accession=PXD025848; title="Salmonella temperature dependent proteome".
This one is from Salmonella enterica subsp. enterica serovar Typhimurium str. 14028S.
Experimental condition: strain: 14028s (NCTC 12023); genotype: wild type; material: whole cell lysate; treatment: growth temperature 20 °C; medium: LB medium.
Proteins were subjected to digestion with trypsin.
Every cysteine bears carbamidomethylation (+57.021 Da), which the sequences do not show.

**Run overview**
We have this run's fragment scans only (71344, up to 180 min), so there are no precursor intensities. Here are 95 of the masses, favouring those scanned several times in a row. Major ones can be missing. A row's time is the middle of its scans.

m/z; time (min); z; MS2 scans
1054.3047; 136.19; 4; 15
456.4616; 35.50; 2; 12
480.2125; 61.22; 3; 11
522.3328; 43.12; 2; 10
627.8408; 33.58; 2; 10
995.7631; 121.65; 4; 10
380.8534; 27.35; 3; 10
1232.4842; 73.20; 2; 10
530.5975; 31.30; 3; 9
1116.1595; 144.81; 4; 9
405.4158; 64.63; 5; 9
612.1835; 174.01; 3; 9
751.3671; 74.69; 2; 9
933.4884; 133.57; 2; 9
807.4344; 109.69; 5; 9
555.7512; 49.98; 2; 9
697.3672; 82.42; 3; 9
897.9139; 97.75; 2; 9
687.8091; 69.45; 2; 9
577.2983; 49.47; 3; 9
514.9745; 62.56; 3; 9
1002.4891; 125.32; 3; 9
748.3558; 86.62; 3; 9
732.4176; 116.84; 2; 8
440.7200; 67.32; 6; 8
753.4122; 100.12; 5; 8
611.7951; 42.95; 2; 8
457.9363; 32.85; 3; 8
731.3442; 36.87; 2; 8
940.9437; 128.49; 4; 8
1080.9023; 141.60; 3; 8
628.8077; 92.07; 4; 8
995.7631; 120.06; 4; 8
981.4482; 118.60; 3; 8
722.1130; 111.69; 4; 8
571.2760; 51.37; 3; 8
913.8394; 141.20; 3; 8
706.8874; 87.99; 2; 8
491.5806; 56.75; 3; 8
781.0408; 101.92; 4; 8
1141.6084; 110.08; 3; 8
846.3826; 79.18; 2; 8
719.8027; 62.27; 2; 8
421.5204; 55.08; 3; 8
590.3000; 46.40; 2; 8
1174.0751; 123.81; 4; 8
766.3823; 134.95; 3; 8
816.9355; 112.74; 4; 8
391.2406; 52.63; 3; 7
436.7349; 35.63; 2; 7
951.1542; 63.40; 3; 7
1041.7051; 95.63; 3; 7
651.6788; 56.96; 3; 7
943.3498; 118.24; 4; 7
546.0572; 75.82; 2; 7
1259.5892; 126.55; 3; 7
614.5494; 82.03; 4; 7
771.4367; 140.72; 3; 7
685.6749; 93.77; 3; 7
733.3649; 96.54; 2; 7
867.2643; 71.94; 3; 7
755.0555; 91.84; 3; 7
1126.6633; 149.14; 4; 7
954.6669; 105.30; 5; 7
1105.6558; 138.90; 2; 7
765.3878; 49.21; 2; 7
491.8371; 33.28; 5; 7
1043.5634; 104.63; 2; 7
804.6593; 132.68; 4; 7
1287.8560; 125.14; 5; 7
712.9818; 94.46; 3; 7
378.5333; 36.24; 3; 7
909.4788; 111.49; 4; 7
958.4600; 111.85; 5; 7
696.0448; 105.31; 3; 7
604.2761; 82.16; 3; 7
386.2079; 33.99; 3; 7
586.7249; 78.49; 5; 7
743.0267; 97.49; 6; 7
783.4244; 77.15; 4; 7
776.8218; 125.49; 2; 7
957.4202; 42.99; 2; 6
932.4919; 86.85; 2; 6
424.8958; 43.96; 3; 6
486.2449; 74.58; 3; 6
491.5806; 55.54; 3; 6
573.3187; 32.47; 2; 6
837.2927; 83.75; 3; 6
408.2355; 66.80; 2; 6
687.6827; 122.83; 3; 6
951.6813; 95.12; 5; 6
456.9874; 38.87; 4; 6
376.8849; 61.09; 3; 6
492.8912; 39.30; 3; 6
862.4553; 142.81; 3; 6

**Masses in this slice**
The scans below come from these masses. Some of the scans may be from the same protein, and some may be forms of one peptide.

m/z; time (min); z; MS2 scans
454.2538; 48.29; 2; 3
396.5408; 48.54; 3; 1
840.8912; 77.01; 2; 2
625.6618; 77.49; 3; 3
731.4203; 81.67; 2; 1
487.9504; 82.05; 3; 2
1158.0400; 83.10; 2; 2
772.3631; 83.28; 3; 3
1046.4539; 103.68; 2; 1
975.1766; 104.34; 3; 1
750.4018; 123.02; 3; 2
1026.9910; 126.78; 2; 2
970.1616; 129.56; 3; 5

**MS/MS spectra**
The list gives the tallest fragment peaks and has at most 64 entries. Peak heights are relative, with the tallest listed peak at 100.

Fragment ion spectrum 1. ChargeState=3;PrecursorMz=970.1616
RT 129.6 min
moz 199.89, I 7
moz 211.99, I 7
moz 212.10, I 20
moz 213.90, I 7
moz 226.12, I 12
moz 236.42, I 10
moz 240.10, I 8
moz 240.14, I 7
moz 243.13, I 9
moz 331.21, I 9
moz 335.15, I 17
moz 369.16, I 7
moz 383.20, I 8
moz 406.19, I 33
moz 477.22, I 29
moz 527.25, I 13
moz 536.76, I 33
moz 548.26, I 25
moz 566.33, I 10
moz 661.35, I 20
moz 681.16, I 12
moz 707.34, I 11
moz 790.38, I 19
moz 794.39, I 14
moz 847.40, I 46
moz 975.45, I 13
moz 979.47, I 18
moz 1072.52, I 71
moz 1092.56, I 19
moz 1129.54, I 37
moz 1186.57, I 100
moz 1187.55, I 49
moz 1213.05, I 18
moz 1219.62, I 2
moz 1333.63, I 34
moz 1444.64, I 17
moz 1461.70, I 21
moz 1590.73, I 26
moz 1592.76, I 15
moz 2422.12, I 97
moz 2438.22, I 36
Match: VSEPNPGLANLLLEQFGGPQGELAAACR - high, 99%
Annotation: 212.10: int. PN; 226.12: int. PQ; 243.13: int. LE; 335.15: y2+; 406.19: y3+; 477.22: y4+; 527.25: b5+; 536.76: y10++; 548.26: y5+; 566.33: int. PGLANL; 661.35: y6+; 790.38: y7+; 794.39: b8+; 847.40: y8+; 979.47: b10+; 1072.52: y10+; 1092.56: b11+; 1129.54: y11+; 1186.57: y12+; 1333.63: y13+; 1444.64: y14-NH3+; 1461.70: y14+; 1590.73: y15+

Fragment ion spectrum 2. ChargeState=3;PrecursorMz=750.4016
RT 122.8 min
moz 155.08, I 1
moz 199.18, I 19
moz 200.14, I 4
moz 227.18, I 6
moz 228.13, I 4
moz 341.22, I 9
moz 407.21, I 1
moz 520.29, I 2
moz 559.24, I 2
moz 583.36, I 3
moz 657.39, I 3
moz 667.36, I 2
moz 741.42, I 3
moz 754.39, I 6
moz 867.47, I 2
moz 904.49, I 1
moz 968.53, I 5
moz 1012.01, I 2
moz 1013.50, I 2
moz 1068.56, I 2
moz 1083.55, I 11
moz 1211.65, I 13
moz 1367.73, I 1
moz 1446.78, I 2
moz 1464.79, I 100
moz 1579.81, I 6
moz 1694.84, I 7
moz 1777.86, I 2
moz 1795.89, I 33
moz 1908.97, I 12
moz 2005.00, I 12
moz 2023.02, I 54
Match: LINLTDDPGVKDTLSFLMTR - high, 99%
Annotation: 155.08: int. PG; 199.18: a2+; 200.14: int. IN-CO; 227.18: b2+; 228.13: int. IN; 341.22: b3+; 407.21: y3+; 520.29: y4+; 667.36: y5+; 754.39: y6+; 867.47: y7+; 968.53: y8+; 1012.01: y18++; 1068.56: y19++; 1083.55: y9+; 1211.65: y10+; 1367.73: y12+; 1446.78: y13-H2O+; 1464.79: y13+; 1579.81: y14+; 1694.84: y15+; 1777.86: y16-H2O+; 1795.89: y16+; 1908.97: y17+; 2005.00: y18-H2O+; 2023.02: y18+

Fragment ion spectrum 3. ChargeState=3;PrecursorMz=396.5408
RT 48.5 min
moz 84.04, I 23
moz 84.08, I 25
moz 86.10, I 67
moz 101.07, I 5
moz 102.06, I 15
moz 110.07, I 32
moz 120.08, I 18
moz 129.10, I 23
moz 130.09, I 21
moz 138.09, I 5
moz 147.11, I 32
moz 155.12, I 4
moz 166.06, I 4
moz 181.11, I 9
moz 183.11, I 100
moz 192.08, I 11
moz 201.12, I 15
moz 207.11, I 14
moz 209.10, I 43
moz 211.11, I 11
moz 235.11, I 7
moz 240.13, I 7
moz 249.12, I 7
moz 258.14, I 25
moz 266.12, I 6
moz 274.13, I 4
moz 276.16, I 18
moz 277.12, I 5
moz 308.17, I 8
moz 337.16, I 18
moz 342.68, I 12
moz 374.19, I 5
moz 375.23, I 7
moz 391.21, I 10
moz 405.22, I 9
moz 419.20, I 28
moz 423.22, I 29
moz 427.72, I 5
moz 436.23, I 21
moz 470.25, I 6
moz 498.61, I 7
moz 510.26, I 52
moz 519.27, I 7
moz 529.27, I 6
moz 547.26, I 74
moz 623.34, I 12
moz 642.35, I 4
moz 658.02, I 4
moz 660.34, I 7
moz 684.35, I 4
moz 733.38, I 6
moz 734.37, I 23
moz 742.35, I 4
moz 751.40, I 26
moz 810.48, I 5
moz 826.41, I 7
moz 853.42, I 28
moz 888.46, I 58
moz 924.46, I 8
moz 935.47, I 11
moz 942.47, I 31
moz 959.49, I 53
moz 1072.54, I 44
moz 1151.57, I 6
Match: EVAHQLSFEK - high, 99%
Annotation: 84.04: imm. E-H2O; 84.08: imm. K-NH3; 86.10: imm. L/I; 101.07: imm. Q; 102.06: a1+; 110.07: imm. H; 120.08: imm. F; 129.10: y1-H2O+; 130.09: y1-NH3+; 147.11: y1+; 181.11: int. AH-CO; 201.12: a2+; 207.11: int. SF-CO; 209.10: int. AH; 211.11: b2-H2O+; 235.11: int. SF; 249.12: int. FE-CO; 258.14: y2-H2O+; 266.12: int. HQ; 274.13: b5-H2O++; 276.16: y2+; 277.12: int. FE; 337.16: int. AHQ; 374.19: b7-H2O++; 419.20: b4-H2O+; 423.22: y3+; 436.23: int. VAHQ; 510.26: y4+; 547.26: b5-H2O+; 623.34: y5+; 660.34: b6-H2O+; 733.38: y6-H2O+; 734.37: y6-NH3+; 751.40: y6+; 888.46: y7+; 942.47: y8-NH3+; 959.49: y8+

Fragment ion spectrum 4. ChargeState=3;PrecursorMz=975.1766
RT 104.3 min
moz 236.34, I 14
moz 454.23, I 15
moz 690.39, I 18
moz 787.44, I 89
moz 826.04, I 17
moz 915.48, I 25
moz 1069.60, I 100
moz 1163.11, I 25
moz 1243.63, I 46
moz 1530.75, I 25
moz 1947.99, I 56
Match: TAIDQALSRLPQVEGTGGDVQPSSELVR - low, 60%; anything else - low, 40%
Annotation: 454.23: int. PQVE; 690.39: y6+; 787.44: y7+; 915.48: y8+; 1069.60: b10+; 1243.63: y12+; 1530.75: y15+

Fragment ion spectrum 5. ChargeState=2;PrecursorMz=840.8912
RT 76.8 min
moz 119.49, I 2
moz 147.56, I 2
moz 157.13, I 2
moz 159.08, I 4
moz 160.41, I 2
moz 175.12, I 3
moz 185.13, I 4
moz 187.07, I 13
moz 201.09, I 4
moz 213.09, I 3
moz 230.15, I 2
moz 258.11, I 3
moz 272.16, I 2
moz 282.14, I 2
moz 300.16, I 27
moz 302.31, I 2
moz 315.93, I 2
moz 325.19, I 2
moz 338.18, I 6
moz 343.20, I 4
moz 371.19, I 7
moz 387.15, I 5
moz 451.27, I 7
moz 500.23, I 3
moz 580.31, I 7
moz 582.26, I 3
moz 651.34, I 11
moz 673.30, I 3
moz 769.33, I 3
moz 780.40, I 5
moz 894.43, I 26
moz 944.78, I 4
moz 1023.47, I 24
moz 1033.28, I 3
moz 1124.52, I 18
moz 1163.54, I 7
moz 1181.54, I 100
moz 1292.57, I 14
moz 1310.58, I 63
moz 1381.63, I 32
Match: GELAEGTENEAELYR - high, 99%
Annotation: 157.13: int. LA-CO; 159.08: a2+; 175.12: y1+; 185.13: int. LA; 187.07: b2+; 201.09: int. AE; 258.11: int. AEG; 272.16: a3+; 282.14: b3-H2O+; 300.16: b3+; 338.18: y2+; 343.20: a4+; 371.19: b4+; 451.27: y3+; 500.23: b5+; 580.31: y4+; 651.34: y5+; 780.40: y6+; 894.43: y7+; 1023.47: y8+; 1124.52: y9+; 1163.54: y10-H2O+; 1181.54: y10+; 1292.57: y11-H2O+; 1310.58: y11+; 1381.63: y12+

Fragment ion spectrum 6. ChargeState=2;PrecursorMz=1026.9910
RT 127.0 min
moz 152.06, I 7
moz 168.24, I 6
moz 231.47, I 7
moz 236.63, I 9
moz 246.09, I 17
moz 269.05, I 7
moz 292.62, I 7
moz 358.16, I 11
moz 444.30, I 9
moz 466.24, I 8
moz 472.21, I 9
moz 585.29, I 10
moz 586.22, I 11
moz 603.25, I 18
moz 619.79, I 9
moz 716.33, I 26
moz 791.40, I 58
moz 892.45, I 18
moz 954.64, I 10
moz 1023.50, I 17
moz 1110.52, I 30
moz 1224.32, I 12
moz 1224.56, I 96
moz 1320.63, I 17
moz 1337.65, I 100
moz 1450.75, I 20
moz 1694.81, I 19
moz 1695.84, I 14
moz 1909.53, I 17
Match: MNLDEIINSMTPEVYQR - high, 99%
Annotation: 246.09: b2+; 358.16: int. LDE; 466.24: y3+; 586.22: b5-NH3+; 603.25: b5+; 716.33: b6+; 791.40: y6+; 892.45: y7+; 1023.50: y8+; 1110.52: y9+; 1224.56: y10+; 1320.63: y11-NH3+; 1337.65: y11+; 1450.75: y12+; 1694.81: y14+

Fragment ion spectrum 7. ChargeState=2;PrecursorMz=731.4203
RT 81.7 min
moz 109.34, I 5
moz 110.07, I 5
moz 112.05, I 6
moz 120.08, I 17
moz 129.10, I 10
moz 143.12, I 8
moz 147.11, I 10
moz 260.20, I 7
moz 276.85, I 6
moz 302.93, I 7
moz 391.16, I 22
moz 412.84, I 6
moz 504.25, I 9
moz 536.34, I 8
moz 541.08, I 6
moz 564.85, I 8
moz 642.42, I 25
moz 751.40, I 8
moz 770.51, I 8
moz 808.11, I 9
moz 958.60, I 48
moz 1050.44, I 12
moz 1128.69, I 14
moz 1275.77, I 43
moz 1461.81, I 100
Match: ADFGITSKPIATLK - high, 99%
Annotation: 120.08: imm. F; 129.10: y1-H2O+; 147.11: y1+; 260.20: y2+; 391.16: b4+; 504.25: b5+; 536.34: y10++; 564.85: y11++; 642.42: y6+; 770.51: y7+; 958.60: y9+; 1128.69: y11+; 1275.77: y12+

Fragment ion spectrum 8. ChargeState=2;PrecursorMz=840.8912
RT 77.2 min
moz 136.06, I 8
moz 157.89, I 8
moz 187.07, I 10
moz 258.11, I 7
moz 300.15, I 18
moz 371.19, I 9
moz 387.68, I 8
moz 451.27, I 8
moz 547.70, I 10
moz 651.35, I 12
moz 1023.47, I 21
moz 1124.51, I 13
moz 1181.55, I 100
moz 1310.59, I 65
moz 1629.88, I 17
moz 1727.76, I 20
The same precursor as scan 5 and at about the same time. Recurring here: that scan's b3+, b4+, y3+, y5+, y8+, y9+, y10+ and y11+.
Match: GELAEGTENEAELYR - high, 99%
Annotation: 187.07: b2+; 258.11: int. AEG; 300.15: b3+; 371.19: b4+; 451.27: y3+; 651.35: y5+; 1023.47: y8+; 1124.51: y9+; 1181.55: y10+; 1310.59: y11+

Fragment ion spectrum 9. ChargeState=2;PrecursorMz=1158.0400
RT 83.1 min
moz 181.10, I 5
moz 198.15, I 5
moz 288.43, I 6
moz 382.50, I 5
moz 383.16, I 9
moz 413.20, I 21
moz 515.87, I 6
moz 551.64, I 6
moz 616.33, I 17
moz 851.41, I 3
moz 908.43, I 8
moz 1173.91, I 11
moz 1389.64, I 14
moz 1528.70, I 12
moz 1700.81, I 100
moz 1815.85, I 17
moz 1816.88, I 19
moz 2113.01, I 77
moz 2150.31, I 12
Match: SDPTVDPLTGAELGCGEPKEDK - low, 60%; anything else - low, 40%
Annotation: 383.16: b4-H2O+; 413.20: int. DPTV; 616.33: y5+; 908.43: y17++; 1389.64: y13+; 1700.81: y16+; 1815.85: y17+; 2113.01: y20+

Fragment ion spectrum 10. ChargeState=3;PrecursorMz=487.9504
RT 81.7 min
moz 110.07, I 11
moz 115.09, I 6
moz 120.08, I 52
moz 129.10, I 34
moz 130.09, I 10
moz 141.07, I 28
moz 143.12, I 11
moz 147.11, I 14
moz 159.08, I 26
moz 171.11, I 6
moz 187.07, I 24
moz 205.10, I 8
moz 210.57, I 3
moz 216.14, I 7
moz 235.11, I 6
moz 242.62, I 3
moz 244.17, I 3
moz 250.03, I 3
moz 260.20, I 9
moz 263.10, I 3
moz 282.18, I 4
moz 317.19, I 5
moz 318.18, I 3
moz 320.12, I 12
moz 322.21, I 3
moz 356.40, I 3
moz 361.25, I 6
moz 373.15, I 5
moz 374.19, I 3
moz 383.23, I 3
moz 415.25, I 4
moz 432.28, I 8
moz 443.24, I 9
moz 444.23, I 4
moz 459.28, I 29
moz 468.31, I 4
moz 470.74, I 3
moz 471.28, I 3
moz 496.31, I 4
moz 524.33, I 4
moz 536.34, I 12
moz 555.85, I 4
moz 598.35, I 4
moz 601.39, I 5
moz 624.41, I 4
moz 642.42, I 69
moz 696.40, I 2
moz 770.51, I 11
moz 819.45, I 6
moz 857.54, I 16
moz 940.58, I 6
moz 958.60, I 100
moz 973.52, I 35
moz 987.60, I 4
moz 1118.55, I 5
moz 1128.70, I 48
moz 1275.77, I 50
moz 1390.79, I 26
Same neutral mass as scan 7, at another charge and at about the same time. Recurring here: scan 7's y1+, y2+, y6+, y7+, y9+, y10++, y11+ and y12+.
Match: ADFGITSKPIATLK - high, 99%
Annotation: 120.08: imm. F; 129.10: y1-H2O+; 130.09: y1-NH3+; 143.12: int. GI-CO; 147.11: y1+; 159.08: a2+; 171.11: int. GI; 187.07: b2+; 205.10: int. FG; 216.14: int. SK; 235.11: int. DF-CO; 260.20: y2+; 263.10: int. DF; 282.18: int. PIA; 317.19: int. TSK; 318.18: int. FGI; 320.12: int. DFG; 361.25: y3+; 373.15: b4-H2O+; 383.23: int. PIAT; 432.28: y4+; 496.31: int. PIATL; 536.34: y10++; 555.85: y11-H2O++; 624.41: y6-H2O+; 642.42: y6+; 770.51: y7+; 857.54: y8+; 940.58: y9-H2O+; 958.60: y9+; 1128.70: y11+; 1275.77: y12+; 1390.79: y13+

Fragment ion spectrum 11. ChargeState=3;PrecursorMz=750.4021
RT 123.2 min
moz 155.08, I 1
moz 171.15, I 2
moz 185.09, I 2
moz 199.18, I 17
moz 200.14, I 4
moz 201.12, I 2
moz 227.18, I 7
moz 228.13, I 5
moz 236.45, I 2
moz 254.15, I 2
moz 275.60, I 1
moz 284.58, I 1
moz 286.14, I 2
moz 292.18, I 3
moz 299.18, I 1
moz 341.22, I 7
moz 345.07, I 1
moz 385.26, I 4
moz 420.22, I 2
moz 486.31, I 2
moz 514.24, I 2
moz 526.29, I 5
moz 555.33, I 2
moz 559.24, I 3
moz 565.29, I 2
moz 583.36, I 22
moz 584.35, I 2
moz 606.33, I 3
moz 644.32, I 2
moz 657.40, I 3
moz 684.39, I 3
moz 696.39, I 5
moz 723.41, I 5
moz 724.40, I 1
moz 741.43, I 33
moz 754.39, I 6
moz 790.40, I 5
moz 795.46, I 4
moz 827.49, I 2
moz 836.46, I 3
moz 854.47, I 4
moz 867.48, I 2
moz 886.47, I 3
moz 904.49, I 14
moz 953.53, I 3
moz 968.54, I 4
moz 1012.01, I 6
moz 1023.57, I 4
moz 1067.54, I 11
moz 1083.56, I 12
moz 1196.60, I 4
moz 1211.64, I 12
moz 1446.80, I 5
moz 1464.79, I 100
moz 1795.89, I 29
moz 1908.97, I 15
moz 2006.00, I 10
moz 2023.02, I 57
The same precursor as scan 2 and at about the same time. Recurring here: that scan's y8+, y9+, y10+, y13+, y16+, y17+, y18+ and y18++.
Match: LINLTDDPGVKDTLSFLMTR - high, 99%
Annotation: 155.08: int. PG; 199.18: a2+; 200.14: int. IN-CO; 201.12: int. LS; 227.18: b2+; 228.13: int. IN; 254.15: int. PGV; 341.22: b3+; 606.33: y10++; 754.39: y6+; 790.40: y14++; 867.48: y7+; 968.54: y8+; 1012.01: y18++; 1083.56: y9+; 1211.64: y10+; 1446.80: y13-H2O+; 1464.79: y13+; 1795.89: y16+; 1908.97: y17+; 2006.00: y18-NH3+; 2023.02: y18+
Another precursor seems to contribute: ASPSLLDGIVVEYYGTPTPLR (3+, m/z 750.07): 385.26: y3+; 486.31: y4+; 583.36: y5+; 741.43: y7+; 854.47: b9+; 904.49: y8+; 953.53: b10+

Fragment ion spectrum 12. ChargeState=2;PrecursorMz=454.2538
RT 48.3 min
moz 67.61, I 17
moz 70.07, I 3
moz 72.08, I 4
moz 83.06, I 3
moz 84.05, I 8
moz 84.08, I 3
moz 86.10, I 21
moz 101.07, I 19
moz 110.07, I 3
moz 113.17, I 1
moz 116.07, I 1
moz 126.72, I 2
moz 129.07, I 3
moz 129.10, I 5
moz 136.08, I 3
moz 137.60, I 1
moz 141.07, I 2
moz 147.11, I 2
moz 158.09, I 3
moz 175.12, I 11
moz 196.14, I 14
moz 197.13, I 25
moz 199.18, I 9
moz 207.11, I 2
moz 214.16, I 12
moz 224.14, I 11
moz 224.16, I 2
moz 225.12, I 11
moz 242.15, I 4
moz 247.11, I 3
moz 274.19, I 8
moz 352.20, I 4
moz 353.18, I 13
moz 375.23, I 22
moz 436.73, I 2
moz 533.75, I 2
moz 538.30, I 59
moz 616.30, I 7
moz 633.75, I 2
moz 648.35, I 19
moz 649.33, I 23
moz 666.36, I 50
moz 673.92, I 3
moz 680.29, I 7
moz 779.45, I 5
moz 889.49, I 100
Match: QLQYTVR - high, 99%
Annotation: 72.08: imm. V; 84.05: imm. Q-NH3; 86.10: imm. L/I; 101.07: a1+; 136.08: imm. Y; 158.09: y1-NH3+; 175.12: y1+; 214.16: a2+; 224.14: b2-H2O+; 225.12: b2-NH3+; 242.15: b2+; 274.19: y2+; 352.20: b3-H2O+; 353.18: b3-NH3+; 375.23: y3+; 538.30: y4+; 648.35: y5-H2O+; 649.33: y5-NH3+; 666.36: y5+; 779.45: y6+

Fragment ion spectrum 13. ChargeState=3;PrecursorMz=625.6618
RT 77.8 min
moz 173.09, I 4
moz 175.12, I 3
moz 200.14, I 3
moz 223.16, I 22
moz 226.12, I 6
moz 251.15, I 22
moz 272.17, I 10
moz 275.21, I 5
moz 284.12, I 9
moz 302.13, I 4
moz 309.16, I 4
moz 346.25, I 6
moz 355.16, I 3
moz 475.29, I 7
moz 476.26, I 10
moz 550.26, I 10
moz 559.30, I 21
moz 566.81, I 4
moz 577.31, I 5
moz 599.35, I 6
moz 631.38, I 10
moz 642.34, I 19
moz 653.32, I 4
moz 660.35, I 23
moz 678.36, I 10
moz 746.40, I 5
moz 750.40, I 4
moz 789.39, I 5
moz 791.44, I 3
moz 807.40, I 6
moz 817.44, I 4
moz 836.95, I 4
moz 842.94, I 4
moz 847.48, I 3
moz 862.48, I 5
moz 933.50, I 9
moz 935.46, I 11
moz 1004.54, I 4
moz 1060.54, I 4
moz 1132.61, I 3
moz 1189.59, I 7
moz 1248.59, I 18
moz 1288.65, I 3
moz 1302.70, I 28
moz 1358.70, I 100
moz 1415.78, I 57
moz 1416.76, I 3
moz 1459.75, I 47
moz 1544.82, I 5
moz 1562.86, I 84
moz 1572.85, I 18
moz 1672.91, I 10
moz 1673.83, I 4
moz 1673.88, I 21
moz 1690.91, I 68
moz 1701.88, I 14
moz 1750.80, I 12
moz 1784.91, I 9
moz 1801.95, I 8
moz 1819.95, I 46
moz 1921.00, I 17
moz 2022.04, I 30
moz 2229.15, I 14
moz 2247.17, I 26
Match: not identified
Several fragments fit a peptide of similar m/z: HIPQTTEQFLLRSEADGVEAKK (4+, m/z 625.08): 251.15: b2+; 275.21: y2+; 346.25: y3+; 475.29: y4+; 476.26: b4+; 577.31: b5+; 678.36: b6+; 746.40: y7+; 807.40: b7+; 817.44: y8+; 935.46: b8+; 1302.70: y12+; 1415.78: y13+; 1562.86: y14+; 1690.91: y15+; 1819.95: y16+; 1921.00: y17+; 2247.17: y20+

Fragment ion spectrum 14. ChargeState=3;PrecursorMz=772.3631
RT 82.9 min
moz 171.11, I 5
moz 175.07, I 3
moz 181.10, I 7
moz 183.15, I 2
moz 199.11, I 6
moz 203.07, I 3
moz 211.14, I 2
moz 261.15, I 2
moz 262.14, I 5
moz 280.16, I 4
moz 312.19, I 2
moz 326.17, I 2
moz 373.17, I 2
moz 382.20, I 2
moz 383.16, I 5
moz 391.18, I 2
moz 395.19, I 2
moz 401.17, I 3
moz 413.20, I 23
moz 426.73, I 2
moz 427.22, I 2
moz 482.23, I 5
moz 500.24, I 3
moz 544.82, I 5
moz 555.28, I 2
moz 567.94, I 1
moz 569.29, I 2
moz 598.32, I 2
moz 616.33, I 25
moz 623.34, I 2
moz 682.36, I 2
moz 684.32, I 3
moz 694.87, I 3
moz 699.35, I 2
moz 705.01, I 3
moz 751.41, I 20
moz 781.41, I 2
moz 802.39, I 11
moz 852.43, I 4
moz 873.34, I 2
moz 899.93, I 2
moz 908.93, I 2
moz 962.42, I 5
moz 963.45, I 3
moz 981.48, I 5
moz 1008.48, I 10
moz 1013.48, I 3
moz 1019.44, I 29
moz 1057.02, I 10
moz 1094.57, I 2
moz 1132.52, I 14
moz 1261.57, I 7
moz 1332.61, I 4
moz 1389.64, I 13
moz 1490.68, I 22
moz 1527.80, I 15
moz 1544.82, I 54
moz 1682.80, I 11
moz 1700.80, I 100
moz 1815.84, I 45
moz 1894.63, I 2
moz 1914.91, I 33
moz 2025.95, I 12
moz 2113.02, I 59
Match: SDPTVDPLTGAELGCGEPKEDK - high, 99%
Annotation: 171.11: int. LG; 175.07: a2+; 181.10: int. PT-H2O; 183.15: int. PL-CO; 199.11: int. PT; 203.07: b2+; 211.14: int. PL; 262.14: y2+; 312.19: int. PLT; 326.17: int. DPL; 373.17: y3-H2O+; 383.16: b4-H2O+; 391.18: y3+; 401.17: b4+; 413.20: int. DPTV; 427.22: int. DPLT; 482.23: b5-H2O+; 500.24: b5+; 569.29: int. PLTGAE; 598.32: y5-H2O+; 616.33: y5+; 623.34: int. PTVDPL; 705.01: y20+++; 802.39: y7+; 962.42: y8+; 1008.48: y19++; 1019.44: y9+; 1057.02: y20++; 1132.52: y10+; 1261.57: y11+; 1332.61: y12+; 1389.64: y13+; 1490.68: y14+; 1682.80: y16-H2O+; 1700.80: y16+; 1815.84: y17+; 1914.91: y18+; 2113.02: y20+

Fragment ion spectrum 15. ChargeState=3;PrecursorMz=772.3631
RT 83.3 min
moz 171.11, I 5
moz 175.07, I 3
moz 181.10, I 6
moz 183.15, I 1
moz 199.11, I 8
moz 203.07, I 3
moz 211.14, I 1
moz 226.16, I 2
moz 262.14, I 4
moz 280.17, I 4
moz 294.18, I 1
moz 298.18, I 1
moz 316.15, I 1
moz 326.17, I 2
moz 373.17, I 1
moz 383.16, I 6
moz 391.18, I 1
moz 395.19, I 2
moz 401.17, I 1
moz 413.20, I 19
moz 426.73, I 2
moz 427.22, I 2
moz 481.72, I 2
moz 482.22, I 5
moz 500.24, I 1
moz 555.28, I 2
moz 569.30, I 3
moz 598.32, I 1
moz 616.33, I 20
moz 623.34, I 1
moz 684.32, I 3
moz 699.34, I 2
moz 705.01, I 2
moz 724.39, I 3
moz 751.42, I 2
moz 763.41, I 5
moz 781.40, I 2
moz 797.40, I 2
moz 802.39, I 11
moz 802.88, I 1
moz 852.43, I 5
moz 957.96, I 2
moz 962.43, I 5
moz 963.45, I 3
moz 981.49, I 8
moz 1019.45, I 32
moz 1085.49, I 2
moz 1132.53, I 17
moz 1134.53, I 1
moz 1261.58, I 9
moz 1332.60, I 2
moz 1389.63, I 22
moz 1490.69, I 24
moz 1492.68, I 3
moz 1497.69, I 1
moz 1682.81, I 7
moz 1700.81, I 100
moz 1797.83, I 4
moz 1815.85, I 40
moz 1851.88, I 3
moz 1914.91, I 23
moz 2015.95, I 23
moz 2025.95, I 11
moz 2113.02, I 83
Same precursor as scan 14 and at about the same time. Recurring here: scan 14's y12+, y13+, y14+, y16+, y17+, y18+, y20+ and y20+++.
Match: SDPTVDPLTGAELGCGEPKEDK - high, 99%
Annotation: 171.11: int. LG; 175.07: a2+; 181.10: int. PT-H2O; 183.15: int. PL-CO; 199.11: int. PT; 203.07: b2+; 211.14: int. PL; 226.16: int. PK; 262.14: y2+; 280.17: int. PTV-H2O; 298.18: int. PTV; 316.15: int. TVD; 326.17: int. DPL; 373.17: y3-H2O+; 383.16: b4-H2O+; 391.18: y3+; 401.17: b4+; 413.20: int. DPTV; 427.22: int. DPLT; 481.72: y8++; 482.22: b5-H2O+; 500.24: b5+; 569.30: int. PLTGAE; 598.32: y5-H2O+; 616.33: y5+; 623.34: int. PTVDPL; 705.01: y20+++; 802.39: y7+; 957.96: y18++; 962.43: y8+; 1019.45: y9+; 1132.53: y10+; 1261.58: y11+; 1332.60: y12+; 1389.63: y13+; 1490.69: y14+; 1682.81: y16-H2O+; 1700.81: y16+; 1797.83: y17-H2O+; 1815.85: y17+; 1914.91: y18+; 2015.95: y19+; 2113.02: y20+

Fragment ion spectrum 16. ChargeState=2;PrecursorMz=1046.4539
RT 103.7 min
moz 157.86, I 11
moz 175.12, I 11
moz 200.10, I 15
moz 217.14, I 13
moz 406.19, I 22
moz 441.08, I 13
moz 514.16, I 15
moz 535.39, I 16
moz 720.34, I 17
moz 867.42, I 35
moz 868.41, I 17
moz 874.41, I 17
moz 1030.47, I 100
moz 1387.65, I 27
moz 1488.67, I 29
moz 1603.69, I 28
Match: LMDEDTDEIYFTNVACR - high, 99%
Annotation: 175.12: y1+; 217.14: a2+; 406.19: y3+; 720.34: y6+; 867.42: y7+; 1030.47: y8+; 1387.65: y11+; 1488.67: y12+; 1603.69: y13+

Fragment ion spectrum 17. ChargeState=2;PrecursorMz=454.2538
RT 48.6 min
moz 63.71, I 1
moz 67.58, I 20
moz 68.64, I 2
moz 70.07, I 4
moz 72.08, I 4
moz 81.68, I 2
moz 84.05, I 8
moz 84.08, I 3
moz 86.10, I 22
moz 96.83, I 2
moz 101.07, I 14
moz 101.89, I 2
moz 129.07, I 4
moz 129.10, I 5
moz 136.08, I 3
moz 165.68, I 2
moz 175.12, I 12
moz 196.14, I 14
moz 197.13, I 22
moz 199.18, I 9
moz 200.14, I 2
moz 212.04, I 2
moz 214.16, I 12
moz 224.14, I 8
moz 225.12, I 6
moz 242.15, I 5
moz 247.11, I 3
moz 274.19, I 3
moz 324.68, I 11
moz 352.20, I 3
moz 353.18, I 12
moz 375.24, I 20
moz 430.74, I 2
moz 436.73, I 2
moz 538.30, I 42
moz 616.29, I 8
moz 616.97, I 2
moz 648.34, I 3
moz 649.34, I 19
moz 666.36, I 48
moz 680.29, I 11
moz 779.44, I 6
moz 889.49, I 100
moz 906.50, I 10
Same precursor as scan 12 and at about the same time. Shared peaks include that scan's b2+, y1+, y2+, y3+, y4+, y5+ and y6+.
Match: QLQYTVR - high, 99%
Annotation: 72.08: imm. V; 84.05: imm. Q-NH3; 86.10: imm. L/I; 101.07: a1+; 136.08: imm. Y; 175.12: y1+; 214.16: a2+; 224.14: b2-H2O+; 225.12: b2-NH3+; 242.15: b2+; 274.19: y2+; 324.68: y5-H2O++; 352.20: b3-H2O+; 353.18: b3-NH3+; 375.24: y3+; 538.30: y4+; 648.34: y5-H2O+; 649.34: y5-NH3+; 666.36: y5+; 779.44: y6+

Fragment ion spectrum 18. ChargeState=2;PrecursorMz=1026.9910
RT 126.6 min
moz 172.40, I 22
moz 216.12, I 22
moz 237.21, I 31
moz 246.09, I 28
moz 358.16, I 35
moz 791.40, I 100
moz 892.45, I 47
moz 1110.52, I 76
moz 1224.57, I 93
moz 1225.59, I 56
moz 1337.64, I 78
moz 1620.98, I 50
Same precursor as scan 6 and at about the same time. Shared peaks include scan 6's b2+, y6+, y7+, y9+, y10+ and y11+.
Match: MNLDEIINSMTPEVYQR - fairly high, 90%
Annotation: 246.09: b2+; 358.16: int. LDE; 791.40: y6+; 892.45: y7+; 1110.52: y9+; 1224.57: y10+; 1337.64: y11+

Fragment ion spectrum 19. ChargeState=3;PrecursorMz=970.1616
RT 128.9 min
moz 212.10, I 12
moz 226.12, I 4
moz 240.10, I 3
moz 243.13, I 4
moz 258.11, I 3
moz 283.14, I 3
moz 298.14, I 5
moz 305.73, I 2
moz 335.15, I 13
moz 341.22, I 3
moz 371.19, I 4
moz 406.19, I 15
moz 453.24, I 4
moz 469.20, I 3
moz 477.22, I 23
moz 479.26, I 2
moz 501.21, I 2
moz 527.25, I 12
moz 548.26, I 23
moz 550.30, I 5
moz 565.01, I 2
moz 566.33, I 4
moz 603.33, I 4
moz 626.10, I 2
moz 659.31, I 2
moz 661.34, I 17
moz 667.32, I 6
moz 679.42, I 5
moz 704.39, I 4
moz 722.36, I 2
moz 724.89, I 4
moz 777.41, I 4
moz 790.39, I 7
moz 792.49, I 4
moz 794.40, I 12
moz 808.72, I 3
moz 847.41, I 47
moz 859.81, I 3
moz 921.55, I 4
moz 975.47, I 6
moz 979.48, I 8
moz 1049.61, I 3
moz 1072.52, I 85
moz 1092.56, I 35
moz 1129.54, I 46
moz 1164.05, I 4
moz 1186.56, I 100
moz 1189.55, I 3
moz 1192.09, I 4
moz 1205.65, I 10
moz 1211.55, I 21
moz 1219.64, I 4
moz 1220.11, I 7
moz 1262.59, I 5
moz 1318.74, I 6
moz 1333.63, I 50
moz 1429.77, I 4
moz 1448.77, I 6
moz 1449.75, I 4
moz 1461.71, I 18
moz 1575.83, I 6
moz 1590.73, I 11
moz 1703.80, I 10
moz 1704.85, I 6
The same precursor as scan 1. The peaks in common include scan 1's y6+, y7+, y8+, y10+, y11+, y12+, y13+ and y15+.
Match: VSEPNPGLANLLLEQFGGPQGELAAACR - high, 99%
Annotation: 212.10: int. PN; 226.12: int. PQ; 240.10: int. EQ-H2O; 243.13: int. LE; 258.11: int. EQ; 283.14: int. GPQ; 298.14: b3-H2O+; 335.15: y2+; 341.22: int. NLL; 371.19: int. LEQ; 406.19: y3+; 453.24: int. PGLAN; 477.22: y4+; 479.26: int. PNPGL; 527.25: b5+; 548.26: y5+; 550.30: int. PNPGLA; 566.33: int. PGLANL; 661.34: y6+; 667.32: y13++; 790.39: y7+; 794.40: b8+; 847.41: y8+; 975.47: y9+; 979.48: b10+; 1072.52: y10+; 1092.56: b11+; 1129.54: y11+; 1186.56: y12+; 1205.65: b12+; 1318.74: b13+; 1333.63: y13+; 1429.77: b14-H2O+; 1575.83: b15+; 1590.73: y15+; 1703.80: y16+

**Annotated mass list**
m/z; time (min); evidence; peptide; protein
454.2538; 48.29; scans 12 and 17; QLQYTVR; Catalase (A0A0F6B223)
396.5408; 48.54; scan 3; EVAHQLSFEK; Catalase (A0A0F6B223)
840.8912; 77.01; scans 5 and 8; GELAEGTENEAELYR; Catalase (A0A0F6B223)
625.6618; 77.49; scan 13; unassigned; -
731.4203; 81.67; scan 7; ADFGITSKPIATLK; yeaC
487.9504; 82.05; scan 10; ADFGITSKPIATLK; yeaC
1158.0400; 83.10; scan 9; SDPTVDPLTGAELGCGEPKEDK (uncertain); Catalase (A0A0F6B223), if the peptide is right
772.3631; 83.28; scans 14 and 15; SDPTVDPLTGAELGCGEPKEDK; Catalase (A0A0F6B223)
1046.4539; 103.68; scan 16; LMDEDTDEIYFTNVACR; ycgN
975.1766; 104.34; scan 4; TAIDQALSRLPQVEGTGGDVQPSSELVR (uncertain); clpB, if the peptide is right
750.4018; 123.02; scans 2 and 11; LINLTDDPGVKDTLSFLMTR; Catalase (A0A0F6B223)
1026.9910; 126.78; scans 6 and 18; MNLDEIINSMTPEVYQR; yeaC
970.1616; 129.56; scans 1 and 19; VSEPNPGLANLLLEQFGGPQGELAAACR; Catalase (A0A0F6B223)

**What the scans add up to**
- Scans 1, 2, 3, 5, 8, 11, 12, 14, 15, 17 and 19: 6 peptides of Catalase (STM14_2094, A0A0F6B223). These scans cover residues 7-41, 85-99, 161-190 and 271-292 of its 292 residues. Scan 9 may belong here too.
- Scans 6, 7, 10 and 18: 2 peptides of Cytoplasmic protein (yeaC, A0A0F6B0M0). These scans cover residues 1-17 and 77-90 of its 92 residues.